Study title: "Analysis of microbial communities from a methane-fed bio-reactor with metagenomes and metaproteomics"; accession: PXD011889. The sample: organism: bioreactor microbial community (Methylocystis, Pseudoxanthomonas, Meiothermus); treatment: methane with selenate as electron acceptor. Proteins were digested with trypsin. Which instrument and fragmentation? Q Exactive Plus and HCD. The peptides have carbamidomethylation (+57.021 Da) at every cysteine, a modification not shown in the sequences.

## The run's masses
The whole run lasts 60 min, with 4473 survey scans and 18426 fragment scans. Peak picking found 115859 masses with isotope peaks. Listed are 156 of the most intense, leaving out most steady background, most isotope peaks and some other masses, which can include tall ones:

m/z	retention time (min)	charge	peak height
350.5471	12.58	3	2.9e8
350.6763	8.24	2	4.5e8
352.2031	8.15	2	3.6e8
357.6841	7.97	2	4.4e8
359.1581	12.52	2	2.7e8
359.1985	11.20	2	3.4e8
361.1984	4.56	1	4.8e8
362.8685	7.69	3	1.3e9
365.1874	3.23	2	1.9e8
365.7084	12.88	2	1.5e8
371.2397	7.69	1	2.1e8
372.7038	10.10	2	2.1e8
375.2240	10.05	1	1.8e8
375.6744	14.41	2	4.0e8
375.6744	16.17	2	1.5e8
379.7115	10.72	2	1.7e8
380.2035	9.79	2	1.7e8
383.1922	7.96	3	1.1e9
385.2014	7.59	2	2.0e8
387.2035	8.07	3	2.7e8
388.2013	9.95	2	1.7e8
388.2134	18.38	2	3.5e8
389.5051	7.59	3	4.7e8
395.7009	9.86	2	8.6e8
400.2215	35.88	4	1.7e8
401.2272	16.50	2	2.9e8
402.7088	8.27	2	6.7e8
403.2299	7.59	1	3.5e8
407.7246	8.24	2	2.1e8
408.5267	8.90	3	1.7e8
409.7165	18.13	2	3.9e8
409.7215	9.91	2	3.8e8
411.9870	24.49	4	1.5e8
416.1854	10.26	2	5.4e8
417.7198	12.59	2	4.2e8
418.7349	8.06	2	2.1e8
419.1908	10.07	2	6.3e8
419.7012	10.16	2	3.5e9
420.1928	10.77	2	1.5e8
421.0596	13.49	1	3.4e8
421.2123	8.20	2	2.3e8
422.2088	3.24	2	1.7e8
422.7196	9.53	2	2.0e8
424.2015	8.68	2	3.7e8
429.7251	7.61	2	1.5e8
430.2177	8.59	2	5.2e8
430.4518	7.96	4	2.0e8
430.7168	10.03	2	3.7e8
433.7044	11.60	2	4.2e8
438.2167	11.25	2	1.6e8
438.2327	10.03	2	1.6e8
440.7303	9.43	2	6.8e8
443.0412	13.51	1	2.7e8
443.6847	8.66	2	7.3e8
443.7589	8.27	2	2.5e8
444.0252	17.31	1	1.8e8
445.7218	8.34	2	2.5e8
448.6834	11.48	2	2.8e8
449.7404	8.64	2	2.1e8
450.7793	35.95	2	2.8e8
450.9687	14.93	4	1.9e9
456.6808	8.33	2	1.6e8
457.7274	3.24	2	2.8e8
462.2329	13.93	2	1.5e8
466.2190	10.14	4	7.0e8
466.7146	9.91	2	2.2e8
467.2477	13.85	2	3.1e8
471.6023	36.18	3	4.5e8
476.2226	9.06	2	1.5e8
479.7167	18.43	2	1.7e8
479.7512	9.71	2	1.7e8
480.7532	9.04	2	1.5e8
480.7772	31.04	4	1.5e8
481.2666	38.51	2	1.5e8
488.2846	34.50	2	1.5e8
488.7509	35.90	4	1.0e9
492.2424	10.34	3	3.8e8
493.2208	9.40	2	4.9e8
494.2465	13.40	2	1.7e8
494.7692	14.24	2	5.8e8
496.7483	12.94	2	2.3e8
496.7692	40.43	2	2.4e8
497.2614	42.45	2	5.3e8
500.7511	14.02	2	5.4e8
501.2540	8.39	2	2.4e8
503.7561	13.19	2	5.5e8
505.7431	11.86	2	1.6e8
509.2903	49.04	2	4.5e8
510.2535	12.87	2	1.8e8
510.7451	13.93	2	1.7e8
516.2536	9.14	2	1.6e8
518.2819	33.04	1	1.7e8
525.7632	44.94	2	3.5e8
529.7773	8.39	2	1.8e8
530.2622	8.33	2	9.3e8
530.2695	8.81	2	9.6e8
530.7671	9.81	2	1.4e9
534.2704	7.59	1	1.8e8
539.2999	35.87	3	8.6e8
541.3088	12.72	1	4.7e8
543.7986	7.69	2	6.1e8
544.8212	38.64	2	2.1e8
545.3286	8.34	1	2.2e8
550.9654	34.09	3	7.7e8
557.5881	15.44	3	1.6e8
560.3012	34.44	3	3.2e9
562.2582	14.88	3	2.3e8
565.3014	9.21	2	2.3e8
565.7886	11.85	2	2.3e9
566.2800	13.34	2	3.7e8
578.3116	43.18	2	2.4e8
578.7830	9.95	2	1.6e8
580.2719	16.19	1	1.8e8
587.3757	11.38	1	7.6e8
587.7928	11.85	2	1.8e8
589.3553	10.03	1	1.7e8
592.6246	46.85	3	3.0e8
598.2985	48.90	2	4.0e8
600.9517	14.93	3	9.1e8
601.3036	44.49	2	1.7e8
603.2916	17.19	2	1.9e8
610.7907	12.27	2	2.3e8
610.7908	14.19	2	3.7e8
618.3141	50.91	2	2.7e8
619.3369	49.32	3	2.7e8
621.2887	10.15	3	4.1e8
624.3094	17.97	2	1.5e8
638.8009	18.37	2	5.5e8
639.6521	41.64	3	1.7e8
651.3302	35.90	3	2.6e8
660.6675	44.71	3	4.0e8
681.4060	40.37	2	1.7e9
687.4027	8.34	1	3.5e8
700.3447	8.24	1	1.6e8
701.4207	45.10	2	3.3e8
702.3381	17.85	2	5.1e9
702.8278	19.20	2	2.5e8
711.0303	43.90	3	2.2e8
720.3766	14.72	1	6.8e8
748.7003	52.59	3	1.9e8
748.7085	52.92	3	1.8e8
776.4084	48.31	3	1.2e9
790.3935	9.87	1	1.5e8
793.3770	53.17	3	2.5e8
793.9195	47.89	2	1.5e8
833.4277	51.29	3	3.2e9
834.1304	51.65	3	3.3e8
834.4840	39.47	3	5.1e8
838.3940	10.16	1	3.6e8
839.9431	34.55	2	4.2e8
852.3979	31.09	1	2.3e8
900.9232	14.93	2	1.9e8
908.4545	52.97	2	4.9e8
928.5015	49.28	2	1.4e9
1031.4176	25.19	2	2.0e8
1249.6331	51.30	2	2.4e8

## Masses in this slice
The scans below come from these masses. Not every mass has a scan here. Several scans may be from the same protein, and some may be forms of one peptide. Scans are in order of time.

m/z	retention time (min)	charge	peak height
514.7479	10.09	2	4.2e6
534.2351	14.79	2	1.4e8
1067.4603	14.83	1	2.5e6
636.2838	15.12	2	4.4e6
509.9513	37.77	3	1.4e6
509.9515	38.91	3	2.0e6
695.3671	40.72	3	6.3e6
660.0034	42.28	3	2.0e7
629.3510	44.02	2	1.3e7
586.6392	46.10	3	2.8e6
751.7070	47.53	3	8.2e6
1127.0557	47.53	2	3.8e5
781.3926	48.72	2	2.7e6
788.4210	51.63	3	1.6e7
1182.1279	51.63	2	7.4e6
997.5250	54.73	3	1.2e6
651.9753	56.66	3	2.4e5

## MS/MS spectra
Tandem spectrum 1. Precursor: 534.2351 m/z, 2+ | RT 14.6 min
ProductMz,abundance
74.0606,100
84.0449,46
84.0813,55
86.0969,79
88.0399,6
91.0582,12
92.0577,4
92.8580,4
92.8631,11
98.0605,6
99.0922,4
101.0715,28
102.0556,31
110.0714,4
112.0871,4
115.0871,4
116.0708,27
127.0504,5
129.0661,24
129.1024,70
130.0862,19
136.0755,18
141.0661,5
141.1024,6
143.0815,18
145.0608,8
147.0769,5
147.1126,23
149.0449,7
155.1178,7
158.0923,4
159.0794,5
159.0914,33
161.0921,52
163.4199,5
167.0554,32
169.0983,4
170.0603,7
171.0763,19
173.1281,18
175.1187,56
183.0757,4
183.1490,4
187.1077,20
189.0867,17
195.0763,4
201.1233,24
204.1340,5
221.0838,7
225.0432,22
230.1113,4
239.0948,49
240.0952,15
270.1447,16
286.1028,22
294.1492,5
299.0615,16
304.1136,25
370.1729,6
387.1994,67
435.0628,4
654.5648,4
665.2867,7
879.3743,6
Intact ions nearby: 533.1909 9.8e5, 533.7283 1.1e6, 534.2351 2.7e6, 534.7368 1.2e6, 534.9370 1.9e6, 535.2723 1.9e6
Explained peaks:
ion	m/z
y1	175.12
y3	387.20
y5	665.29
b2	189.09
b3	304.11
y1-NH3	158.09
y3-NH3	370.17
b2-H2O	171.08
b3-H2O	286.10
a1	74.06
a2	161.09
D immonium	88.04
R-NH3 immonium	112.09
Y immonium	136.08
Sequences that fit:
1. TSDVYDPDR | fairly high, 95%
Source protein: Outer membrane protein assembly factor BamA (bamA, A0ABX6EGE8, Methylocystis rosea)

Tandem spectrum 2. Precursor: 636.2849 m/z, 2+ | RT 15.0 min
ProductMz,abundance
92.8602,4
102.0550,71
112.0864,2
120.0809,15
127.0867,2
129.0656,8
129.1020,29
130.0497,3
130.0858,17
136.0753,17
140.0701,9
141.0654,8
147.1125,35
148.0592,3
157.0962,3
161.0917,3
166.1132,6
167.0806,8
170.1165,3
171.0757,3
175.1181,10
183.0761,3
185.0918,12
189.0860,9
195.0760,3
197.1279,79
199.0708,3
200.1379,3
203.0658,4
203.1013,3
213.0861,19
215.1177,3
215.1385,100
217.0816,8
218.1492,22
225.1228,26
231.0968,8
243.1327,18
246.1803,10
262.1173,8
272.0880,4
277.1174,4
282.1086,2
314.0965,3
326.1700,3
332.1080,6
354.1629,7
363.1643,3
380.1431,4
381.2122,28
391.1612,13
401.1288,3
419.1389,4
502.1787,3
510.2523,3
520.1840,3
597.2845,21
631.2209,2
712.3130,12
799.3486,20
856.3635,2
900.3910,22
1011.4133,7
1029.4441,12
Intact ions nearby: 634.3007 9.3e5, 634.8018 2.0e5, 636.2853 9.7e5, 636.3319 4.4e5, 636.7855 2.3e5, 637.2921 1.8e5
Explained peaks:
ion	m/z
y1	147.11
y2	218.15
y3	381.21
y4	510.25
y5	597.28
y6	712.31
y7	799.35
y8	900.39
y9	1029.44
b2	243.13
y1-H2O	129.10
y1-NH3	130.09
y2-H2O	200.14
y9-H2O	1011.41
b2-H2O	225.12
b3-H2O	354.16
a1	102.06
a2	215.14
int(TS-CO)	161.09
int(TS-H2O)	171.08
int(TS)	189.09
int(SE-H2O)	199.07
int(SD)	203.07
int(ET-CO)	203.10
int(ET-H2O)	213.09
int(SE)	217.08
int(ET)	231.10
int(DSE-H2O)	314.10
int(DSE)	332.11
int(SEY)	380.14
int(SDSE)	419.14
Y immonium	136.08
Sequences that fit:
1. ELETSDSEYAK | high, 99%
Source protein: Chaperonin GroEL (groEL, D3PQX0, Meiothermus ruber)

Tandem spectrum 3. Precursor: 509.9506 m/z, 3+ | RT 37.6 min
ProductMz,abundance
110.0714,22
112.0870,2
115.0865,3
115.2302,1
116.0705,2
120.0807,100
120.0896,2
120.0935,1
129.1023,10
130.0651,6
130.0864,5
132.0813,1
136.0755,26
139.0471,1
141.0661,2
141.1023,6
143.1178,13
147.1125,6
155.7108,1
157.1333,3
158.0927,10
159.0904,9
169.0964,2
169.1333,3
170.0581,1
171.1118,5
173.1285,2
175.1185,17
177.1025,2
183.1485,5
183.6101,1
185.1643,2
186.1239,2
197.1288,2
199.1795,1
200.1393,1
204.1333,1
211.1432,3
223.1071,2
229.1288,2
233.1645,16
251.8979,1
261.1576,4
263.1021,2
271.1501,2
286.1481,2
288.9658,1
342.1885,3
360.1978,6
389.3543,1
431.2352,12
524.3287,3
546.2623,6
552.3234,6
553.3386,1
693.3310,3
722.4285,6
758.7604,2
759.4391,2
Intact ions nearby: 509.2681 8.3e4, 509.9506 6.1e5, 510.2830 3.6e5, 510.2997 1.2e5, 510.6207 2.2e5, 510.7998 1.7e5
Explained peaks:
ion	m/z
y1	175.12
y4	360.20
y5	431.24
y6	546.26
y7	693.33
b2	271.15
b3	342.19
b5	552.32
b7	722.43
y1-NH3	158.09
y2-NH3	229.13
y3-NH3	286.15
a5	524.33
int(AP-CO)	141.10
int(IG-CO)	143.12
int(AP)	169.10
int(IG)	171.11
int(PI-CO)	183.15
int(PI)	211.14
int(LF-CO)	233.16
int(LF)	261.16
int(FD)	263.10
R-NH3 immonium	112.09
F immonium	120.08
Sequences that fit:
1. NRAPIIGLFDAGGAR | low, 60%
2. NRAPIIGIFDAGGAR | low, 40%
Source protein: Acyl-CoA carboxylase subunit beta (F7D13_14025, A0ABX6EM98, Methylocystis rosea)

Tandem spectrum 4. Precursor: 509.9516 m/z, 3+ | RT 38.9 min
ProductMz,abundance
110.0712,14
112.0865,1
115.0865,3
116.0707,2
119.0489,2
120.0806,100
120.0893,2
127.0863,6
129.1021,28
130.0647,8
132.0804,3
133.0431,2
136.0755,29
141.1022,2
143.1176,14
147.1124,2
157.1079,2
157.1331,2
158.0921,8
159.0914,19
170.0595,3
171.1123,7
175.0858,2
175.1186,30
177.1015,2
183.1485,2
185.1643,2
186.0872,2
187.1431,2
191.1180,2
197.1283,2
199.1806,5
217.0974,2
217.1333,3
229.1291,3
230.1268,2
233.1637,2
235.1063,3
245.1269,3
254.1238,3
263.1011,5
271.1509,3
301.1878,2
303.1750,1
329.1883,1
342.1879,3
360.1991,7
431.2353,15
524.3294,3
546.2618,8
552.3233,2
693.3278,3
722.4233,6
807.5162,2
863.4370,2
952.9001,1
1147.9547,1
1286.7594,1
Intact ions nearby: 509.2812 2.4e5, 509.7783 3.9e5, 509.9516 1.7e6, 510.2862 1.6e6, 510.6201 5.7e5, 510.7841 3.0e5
Explained peaks:
ion	m/z
y1	175.12
y3	303.18
y4	360.20
y5	431.24
y6	546.26
y7	693.33
y9	863.44
b2	271.15
b3	342.19
b5	552.32
b7	722.42
y1-H2O	157.11
y1-NH3	158.09
y2-NH3	229.13
b2-NH3	254.12
a5	524.33
int(IG-CO)	143.12
int(IG)	171.11
int(AGG)	186.09
int(FD-CO)	235.11
int(FD)	263.10
R-NH3 immonium	112.09
F immonium	120.08
Sequences that fit:
1. NRAPIIGLFDAGGAR | low, 60%
2. NRAPIIGIFDAGGAR | low, 40%
Source protein: Acyl-CoA carboxylase subunit beta (F7D13_14025, A0ABX6EM98, Methylocystis rosea)

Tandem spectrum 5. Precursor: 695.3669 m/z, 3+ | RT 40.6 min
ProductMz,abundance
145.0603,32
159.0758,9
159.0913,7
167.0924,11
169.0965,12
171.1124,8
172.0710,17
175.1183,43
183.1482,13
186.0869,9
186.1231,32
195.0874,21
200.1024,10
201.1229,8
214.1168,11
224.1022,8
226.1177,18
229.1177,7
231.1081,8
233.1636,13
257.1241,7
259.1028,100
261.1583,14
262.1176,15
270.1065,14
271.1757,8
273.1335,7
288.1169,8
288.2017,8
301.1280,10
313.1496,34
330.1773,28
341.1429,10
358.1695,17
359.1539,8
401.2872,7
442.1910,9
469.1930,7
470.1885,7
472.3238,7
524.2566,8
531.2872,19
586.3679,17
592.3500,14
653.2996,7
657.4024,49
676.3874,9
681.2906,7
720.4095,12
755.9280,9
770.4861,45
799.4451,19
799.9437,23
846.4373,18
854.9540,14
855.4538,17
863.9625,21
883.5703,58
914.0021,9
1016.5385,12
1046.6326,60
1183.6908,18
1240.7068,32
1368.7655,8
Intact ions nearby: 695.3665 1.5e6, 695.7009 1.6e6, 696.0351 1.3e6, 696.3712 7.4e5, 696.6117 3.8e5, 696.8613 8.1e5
Explained peaks: no assignments
Sequences that fit: unidentified

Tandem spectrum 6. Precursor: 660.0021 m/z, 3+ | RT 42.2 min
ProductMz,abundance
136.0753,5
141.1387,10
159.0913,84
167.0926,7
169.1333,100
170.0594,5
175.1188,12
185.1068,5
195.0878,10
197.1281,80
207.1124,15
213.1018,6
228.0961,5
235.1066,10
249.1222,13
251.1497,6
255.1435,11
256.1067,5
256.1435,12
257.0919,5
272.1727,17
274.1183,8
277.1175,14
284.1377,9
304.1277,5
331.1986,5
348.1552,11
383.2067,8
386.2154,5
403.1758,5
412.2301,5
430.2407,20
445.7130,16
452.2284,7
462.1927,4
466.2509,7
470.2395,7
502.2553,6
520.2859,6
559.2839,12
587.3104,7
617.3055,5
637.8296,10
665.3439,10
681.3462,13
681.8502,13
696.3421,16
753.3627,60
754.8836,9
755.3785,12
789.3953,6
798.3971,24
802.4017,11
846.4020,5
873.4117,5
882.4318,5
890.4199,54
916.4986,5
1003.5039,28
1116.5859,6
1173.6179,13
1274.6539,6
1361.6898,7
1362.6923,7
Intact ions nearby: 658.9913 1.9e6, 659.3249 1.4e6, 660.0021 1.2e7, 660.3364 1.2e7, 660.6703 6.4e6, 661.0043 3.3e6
Explained peaks: no assignments
Sequences that fit: not identified

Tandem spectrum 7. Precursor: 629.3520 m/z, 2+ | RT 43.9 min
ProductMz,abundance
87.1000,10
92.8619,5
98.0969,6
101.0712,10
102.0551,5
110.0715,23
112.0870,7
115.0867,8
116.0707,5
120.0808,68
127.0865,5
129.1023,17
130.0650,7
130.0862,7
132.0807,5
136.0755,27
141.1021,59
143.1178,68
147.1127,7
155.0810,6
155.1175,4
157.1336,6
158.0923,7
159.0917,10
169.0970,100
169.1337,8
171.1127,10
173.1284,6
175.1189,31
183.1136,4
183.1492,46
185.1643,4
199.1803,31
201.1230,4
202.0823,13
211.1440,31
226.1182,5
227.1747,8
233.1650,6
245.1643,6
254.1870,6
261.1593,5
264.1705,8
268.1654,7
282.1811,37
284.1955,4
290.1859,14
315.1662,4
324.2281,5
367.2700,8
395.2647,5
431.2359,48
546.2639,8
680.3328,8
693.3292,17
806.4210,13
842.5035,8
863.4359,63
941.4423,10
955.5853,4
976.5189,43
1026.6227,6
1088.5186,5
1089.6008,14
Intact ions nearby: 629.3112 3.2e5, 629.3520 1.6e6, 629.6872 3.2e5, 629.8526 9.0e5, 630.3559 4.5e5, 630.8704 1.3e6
Explained peaks:
ion	m/z
y1	175.12
y5	431.24
y6	546.26
y7	693.33
y8	806.42
y9	863.44
y10	976.52
y11	1089.60
b2	169.10
b3	282.18
b4	395.26
y1-NH3	158.09
b3-H2O	264.17
a2	141.10
a3	254.19
a4	367.27
int(IG-CO)	143.12
int(IG)	171.11
int(PI-CO)	183.15
int(II-CO)	199.18
int(PI)	211.14
int(II)	227.17
int(LF-CO)	233.17
int(LF)	261.16
int(IIG)	284.20
int(PII)	324.23
R-NH3 immonium	112.09
F immonium	120.08
Sequences that fit:
1. APIIGLFDAGGAR | low, 60%
2. APIIGIFDAGGAR | low, 40%
Source protein: Acyl-CoA carboxylase subunit beta (F7D13_14025, A0ABX6EM98, Methylocystis rosea)

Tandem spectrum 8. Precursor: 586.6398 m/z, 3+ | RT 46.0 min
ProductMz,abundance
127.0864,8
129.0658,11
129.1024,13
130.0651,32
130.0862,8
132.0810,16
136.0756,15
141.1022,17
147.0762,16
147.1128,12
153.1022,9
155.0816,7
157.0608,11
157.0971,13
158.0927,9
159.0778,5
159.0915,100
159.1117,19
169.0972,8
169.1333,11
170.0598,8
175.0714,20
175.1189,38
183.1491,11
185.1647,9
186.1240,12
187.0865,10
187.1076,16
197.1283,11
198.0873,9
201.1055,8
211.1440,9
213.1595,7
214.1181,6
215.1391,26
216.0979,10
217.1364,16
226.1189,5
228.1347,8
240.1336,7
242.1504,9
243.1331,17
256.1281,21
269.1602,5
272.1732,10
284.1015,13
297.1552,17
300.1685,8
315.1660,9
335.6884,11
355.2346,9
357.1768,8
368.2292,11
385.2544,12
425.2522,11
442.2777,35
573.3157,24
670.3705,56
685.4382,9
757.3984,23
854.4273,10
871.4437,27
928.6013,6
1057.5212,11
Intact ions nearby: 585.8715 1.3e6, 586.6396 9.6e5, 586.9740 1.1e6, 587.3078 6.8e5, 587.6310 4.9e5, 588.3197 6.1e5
Explained peaks:
ion	m/z
y1	175.12
y3	385.25
y4	442.28
y5	573.32
y6	670.37
y6 2+	335.69
y7	757.40
y8	871.44
y9	1057.52
b2	175.07
y1-NH3	158.09
y3-NH3	368.23
y4-NH3	425.25
y8-NH3	854.43
b2-H2O	157.06
b3-H2O	256.13
a2	147.08
int(GP-CO)	127.09
int(GA)	129.07
int(VG-CO)	129.10
int(GP)	155.08
int(VG)	157.10
int(AS)	159.08
int(SV-CO)	159.11
int(SV-H2O)	169.10
int(PI-CO)	183.15
int(VL-CO)	185.16
int(SV)	187.11
int(GAS-H2O)	198.09
int(PI)	211.14
int(VL)	213.16
int(GAS)	216.10
int(VGA)	228.13
int(LW-CO)	272.17
int(LW)	300.17
int(SVGA)	315.17
W immonium	159.09
Sequences that fit:
1. SSVGASVLWNSPMGPIR | high, 99%
Source protein: Outer membrane protein assembly factor BamA (bamA, A0ABX6EGE8, Methylocystis rosea)

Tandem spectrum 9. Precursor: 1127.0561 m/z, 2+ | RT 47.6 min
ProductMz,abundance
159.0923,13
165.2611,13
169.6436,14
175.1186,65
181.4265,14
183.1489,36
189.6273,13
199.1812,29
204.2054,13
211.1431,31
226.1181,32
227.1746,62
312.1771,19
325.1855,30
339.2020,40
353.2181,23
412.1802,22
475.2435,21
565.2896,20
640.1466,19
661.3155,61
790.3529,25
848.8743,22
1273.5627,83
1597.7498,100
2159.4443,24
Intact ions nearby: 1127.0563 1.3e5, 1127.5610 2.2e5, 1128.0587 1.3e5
Explained peaks:
ion	m/z
y1	175.12
y2	312.18
y3	475.24
y4	661.32
y5	790.35
y9	1273.56
y12	1597.75
b2	227.17
b4-H2O	353.22
a2	199.18
int(PI-CO)	183.15
int(PI)	211.14
int(PIN)	325.19
int(NPEA)	412.18
W immonium	159.09
Sequences that fit:
1. LLGSVGEPINPEAWEWYHR | fairly high, 90%
Source protein: Acetyl-coenzyme A synthetase (acsA, A0A9W6GQG7, Methylocystis echinoides)

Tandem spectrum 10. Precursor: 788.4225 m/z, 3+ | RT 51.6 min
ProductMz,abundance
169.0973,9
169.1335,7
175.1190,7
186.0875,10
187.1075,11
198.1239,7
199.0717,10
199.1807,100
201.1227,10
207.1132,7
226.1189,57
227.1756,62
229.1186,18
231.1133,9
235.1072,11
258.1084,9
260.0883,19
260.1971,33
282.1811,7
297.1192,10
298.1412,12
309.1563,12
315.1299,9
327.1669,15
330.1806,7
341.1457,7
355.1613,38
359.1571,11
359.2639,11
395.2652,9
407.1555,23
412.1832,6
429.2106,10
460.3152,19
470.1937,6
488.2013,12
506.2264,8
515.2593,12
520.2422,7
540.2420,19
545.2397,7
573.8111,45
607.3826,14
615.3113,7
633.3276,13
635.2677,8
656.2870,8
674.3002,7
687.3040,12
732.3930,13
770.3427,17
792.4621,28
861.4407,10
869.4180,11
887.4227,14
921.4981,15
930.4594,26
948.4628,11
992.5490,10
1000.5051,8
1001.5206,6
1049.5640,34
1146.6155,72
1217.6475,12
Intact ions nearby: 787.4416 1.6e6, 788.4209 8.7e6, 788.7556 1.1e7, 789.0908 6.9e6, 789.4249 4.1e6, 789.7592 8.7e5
Explained peaks:
ion	m/z
y2	260.20
y3	359.26
y4	460.32
y5	607.38
y7	792.46
y8	921.50
y9	992.55
y10	1049.56
y11 2+	573.81
b2	227.18
b6	633.33
b7	732.39
b8	861.44
b9	948.46
b11	1146.62
b12	1217.65
b6-H2O	615.31
b9-H2O	930.46
a2	199.18
int(AP)	169.10
int(GQ)	186.09
int(SV)	187.11
int(TV)	201.12
int(FS-CO)	207.11
int(APG)	226.12
int(VE)	229.12
int(FS)	235.11
int(GAE)	258.11
int(SGD)	260.09
int(EGQ-H2O)	297.12
int(EGQ)	315.13
int(PGAE)	355.16
int(SGDV)	359.16
int(FSGD)	407.16
int(PGAEG)	412.18
int(PGAEGQ)	540.24
Sequences that fit:
1. LLFSGDVESVVAPGAEGQFTVLK | high, 99%
Source protein: ATP synthase epsilon chain (atpC, A0A9W6GXS2, Methylocystis echinoides)

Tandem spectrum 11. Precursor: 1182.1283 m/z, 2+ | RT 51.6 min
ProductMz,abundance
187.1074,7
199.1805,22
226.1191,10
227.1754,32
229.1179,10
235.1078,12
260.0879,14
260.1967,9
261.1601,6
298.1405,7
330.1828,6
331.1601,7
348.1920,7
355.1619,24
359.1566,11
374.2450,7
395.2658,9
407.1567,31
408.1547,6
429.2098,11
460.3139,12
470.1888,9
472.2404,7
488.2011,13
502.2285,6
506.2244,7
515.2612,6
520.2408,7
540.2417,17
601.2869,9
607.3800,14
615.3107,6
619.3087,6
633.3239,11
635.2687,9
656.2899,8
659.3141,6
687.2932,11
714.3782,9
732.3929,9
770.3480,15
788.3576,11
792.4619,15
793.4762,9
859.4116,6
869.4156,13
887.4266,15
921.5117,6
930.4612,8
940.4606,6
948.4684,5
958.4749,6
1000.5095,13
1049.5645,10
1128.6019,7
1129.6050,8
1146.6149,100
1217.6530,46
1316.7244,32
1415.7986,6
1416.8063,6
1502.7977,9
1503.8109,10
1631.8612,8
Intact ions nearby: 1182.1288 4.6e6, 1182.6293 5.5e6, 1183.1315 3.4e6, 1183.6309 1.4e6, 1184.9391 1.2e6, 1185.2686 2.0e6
Same neutral mass as scan 10, at another charge and at about the same time. The peaks in common include that scan's b11, b12, y2, y4, y5, y7, y8 and y10.
Explained peaks:
ion	m/z
y2	260.20
y4	460.31
y5	607.38
y7	792.46
y8	921.51
y10	1049.56
y13	1316.72
y14	1415.80
y16	1631.86
b2	227.18
b3	374.25
b6	633.32
b7	732.39
b9	948.47
b11	1146.61
b12	1217.65
b6-H2O	615.31
b7-H2O	714.38
b9-H2O	930.46
b11-H2O	1128.60
a2	199.18
int(SV)	187.11
int(APG)	226.12
int(VE)	229.12
int(FS)	235.11
int(SGD)	260.09
int(LF)	261.16
int(LFS-H2O)	330.18
int(LFS)	348.19
int(PGAE)	355.16
int(SGDV)	359.16
int(FSGD)	407.16
int(PGAEGQ)	540.24
b11-H2O 13C	1129.61
y14 13C	1416.81
Sequences that fit:
1. LLFSGDVESVVAPGAEGQFTVLK | high, 99%
Source protein: ATP synthase epsilon chain (atpC, A0A9W6GXS2, Methylocystis echinoides)

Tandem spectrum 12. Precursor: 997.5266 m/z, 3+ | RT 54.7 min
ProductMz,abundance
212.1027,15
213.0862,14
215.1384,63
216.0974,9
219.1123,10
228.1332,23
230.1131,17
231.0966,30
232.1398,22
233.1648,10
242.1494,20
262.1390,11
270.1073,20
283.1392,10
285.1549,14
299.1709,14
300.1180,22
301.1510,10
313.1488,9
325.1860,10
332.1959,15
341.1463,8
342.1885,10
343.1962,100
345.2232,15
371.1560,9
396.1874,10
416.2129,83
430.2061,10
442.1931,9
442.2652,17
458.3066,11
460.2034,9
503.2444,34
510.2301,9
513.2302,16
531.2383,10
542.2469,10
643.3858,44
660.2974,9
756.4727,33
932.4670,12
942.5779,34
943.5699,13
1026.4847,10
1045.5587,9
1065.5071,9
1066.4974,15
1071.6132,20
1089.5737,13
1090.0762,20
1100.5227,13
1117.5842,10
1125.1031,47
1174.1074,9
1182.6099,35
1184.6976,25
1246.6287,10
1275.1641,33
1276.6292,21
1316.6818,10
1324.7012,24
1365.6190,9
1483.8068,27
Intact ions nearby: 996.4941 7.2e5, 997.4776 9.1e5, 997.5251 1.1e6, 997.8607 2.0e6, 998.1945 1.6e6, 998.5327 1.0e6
Explained peaks:
ion	m/z
y4	458.31
y6	643.39
y7	756.47
Sequences that fit:
1. LMIEIASKTN[Deamidated]DITGDGTTTATVLGQAIVR | low, 50%
2. LMIEIASKTNDITGDGTTTATVLGQAIVR as its M+1 isotope | very low, 5%
Source protein: Chaperonin GroEL (groEL, D3PQX0, Meiothermus ruber), if the peptide is right

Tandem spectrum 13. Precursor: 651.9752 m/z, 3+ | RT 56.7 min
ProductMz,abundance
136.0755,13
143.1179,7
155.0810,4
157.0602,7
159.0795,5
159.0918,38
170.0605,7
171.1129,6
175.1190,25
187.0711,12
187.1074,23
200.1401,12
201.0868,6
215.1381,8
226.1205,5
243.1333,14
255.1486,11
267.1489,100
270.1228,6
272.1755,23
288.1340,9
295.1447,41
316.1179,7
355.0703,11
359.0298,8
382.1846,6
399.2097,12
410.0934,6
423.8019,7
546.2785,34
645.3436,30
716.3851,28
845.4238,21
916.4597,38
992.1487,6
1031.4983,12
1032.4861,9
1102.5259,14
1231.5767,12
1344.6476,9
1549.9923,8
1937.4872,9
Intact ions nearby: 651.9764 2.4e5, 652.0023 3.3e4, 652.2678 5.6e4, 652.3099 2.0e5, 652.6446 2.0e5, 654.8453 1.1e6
Explained peaks:
ion	m/z
y1	175.12
y3	399.21
y4	546.28
y5	645.34
y6	716.39
y7	845.42
y8	916.46
y9	1031.50
y10	1102.53
y11	1231.58
y12	1344.65
b2	295.14
y3-NH3	382.18
a2	267.15
int(AV-CO)	143.12
int(AV)	171.11
int(AD)	187.07
int(EA)	201.09
int(LE-CO)	215.14
int(LE)	243.13
W immonium	159.09
Sequences that fit:
1. FFEWLEADAEAVFHSR | high, 99%
Source protein: Multifunctional fusion protein (aroK, A0A9W6LQN3, Methylocystis echinoides)

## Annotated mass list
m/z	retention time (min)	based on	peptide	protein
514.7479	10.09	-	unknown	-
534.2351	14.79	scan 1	TSDVYDPDR	bamA
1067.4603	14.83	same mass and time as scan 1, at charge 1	TSDVYDPDR	bamA
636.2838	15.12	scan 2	ELETSDSEYAK	groEL
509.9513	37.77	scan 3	NRAPIIGLFDAGGAR (I or L uncertain)	Acyl-CoA carboxylase subunit beta (A0ABX6EM98)
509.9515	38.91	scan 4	NRAPIIGLFDAGGAR (I or L uncertain)	Acyl-CoA carboxylase subunit beta (A0ABX6EM98)
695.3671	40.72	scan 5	unknown	-
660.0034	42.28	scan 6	unknown	-
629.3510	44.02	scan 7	APIIGLFDAGGAR (I or L uncertain)	Acyl-CoA carboxylase subunit beta (A0ABX6EM98)
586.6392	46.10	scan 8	SSVGASVLWNSPMGPIR	bamA
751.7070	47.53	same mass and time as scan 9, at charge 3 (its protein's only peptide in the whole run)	LLGSVGEPINPEAWEWYHR	acsA (rests on one peptide)
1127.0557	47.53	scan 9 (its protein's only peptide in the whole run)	LLGSVGEPINPEAWEWYHR	acsA (rests on one peptide)
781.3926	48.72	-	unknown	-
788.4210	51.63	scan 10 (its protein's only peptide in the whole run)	LLFSGDVESVVAPGAEGQFTVLK	atpC (rests on one peptide)
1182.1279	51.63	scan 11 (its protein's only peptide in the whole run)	LLFSGDVESVVAPGAEGQFTVLK	atpC (rests on one peptide)
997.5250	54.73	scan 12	LMIEIASKTN[Deamidated]DITGDGTTTATVLGQAIVR (only a guess)	groEL, if the peptide is right
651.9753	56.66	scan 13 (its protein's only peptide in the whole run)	FFEWLEADAEAVFHSR	aroK (rests on one peptide)

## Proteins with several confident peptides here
- Scans 1 and 8: 2 peptides of Outer membrane protein assembly factor BamA (bamA, A0ABX6EGE8, Methylocystis rosea). These scans cover residues 146-154 and 727-743 of its 769 residues.
- Scans 3, 4 and 7: 2 peptides of Acyl-CoA carboxylase subunit beta (F7D13_14025, A0ABX6EM98, Methylocystis rosea). These scans cover residues 119-133 of its 511 residues.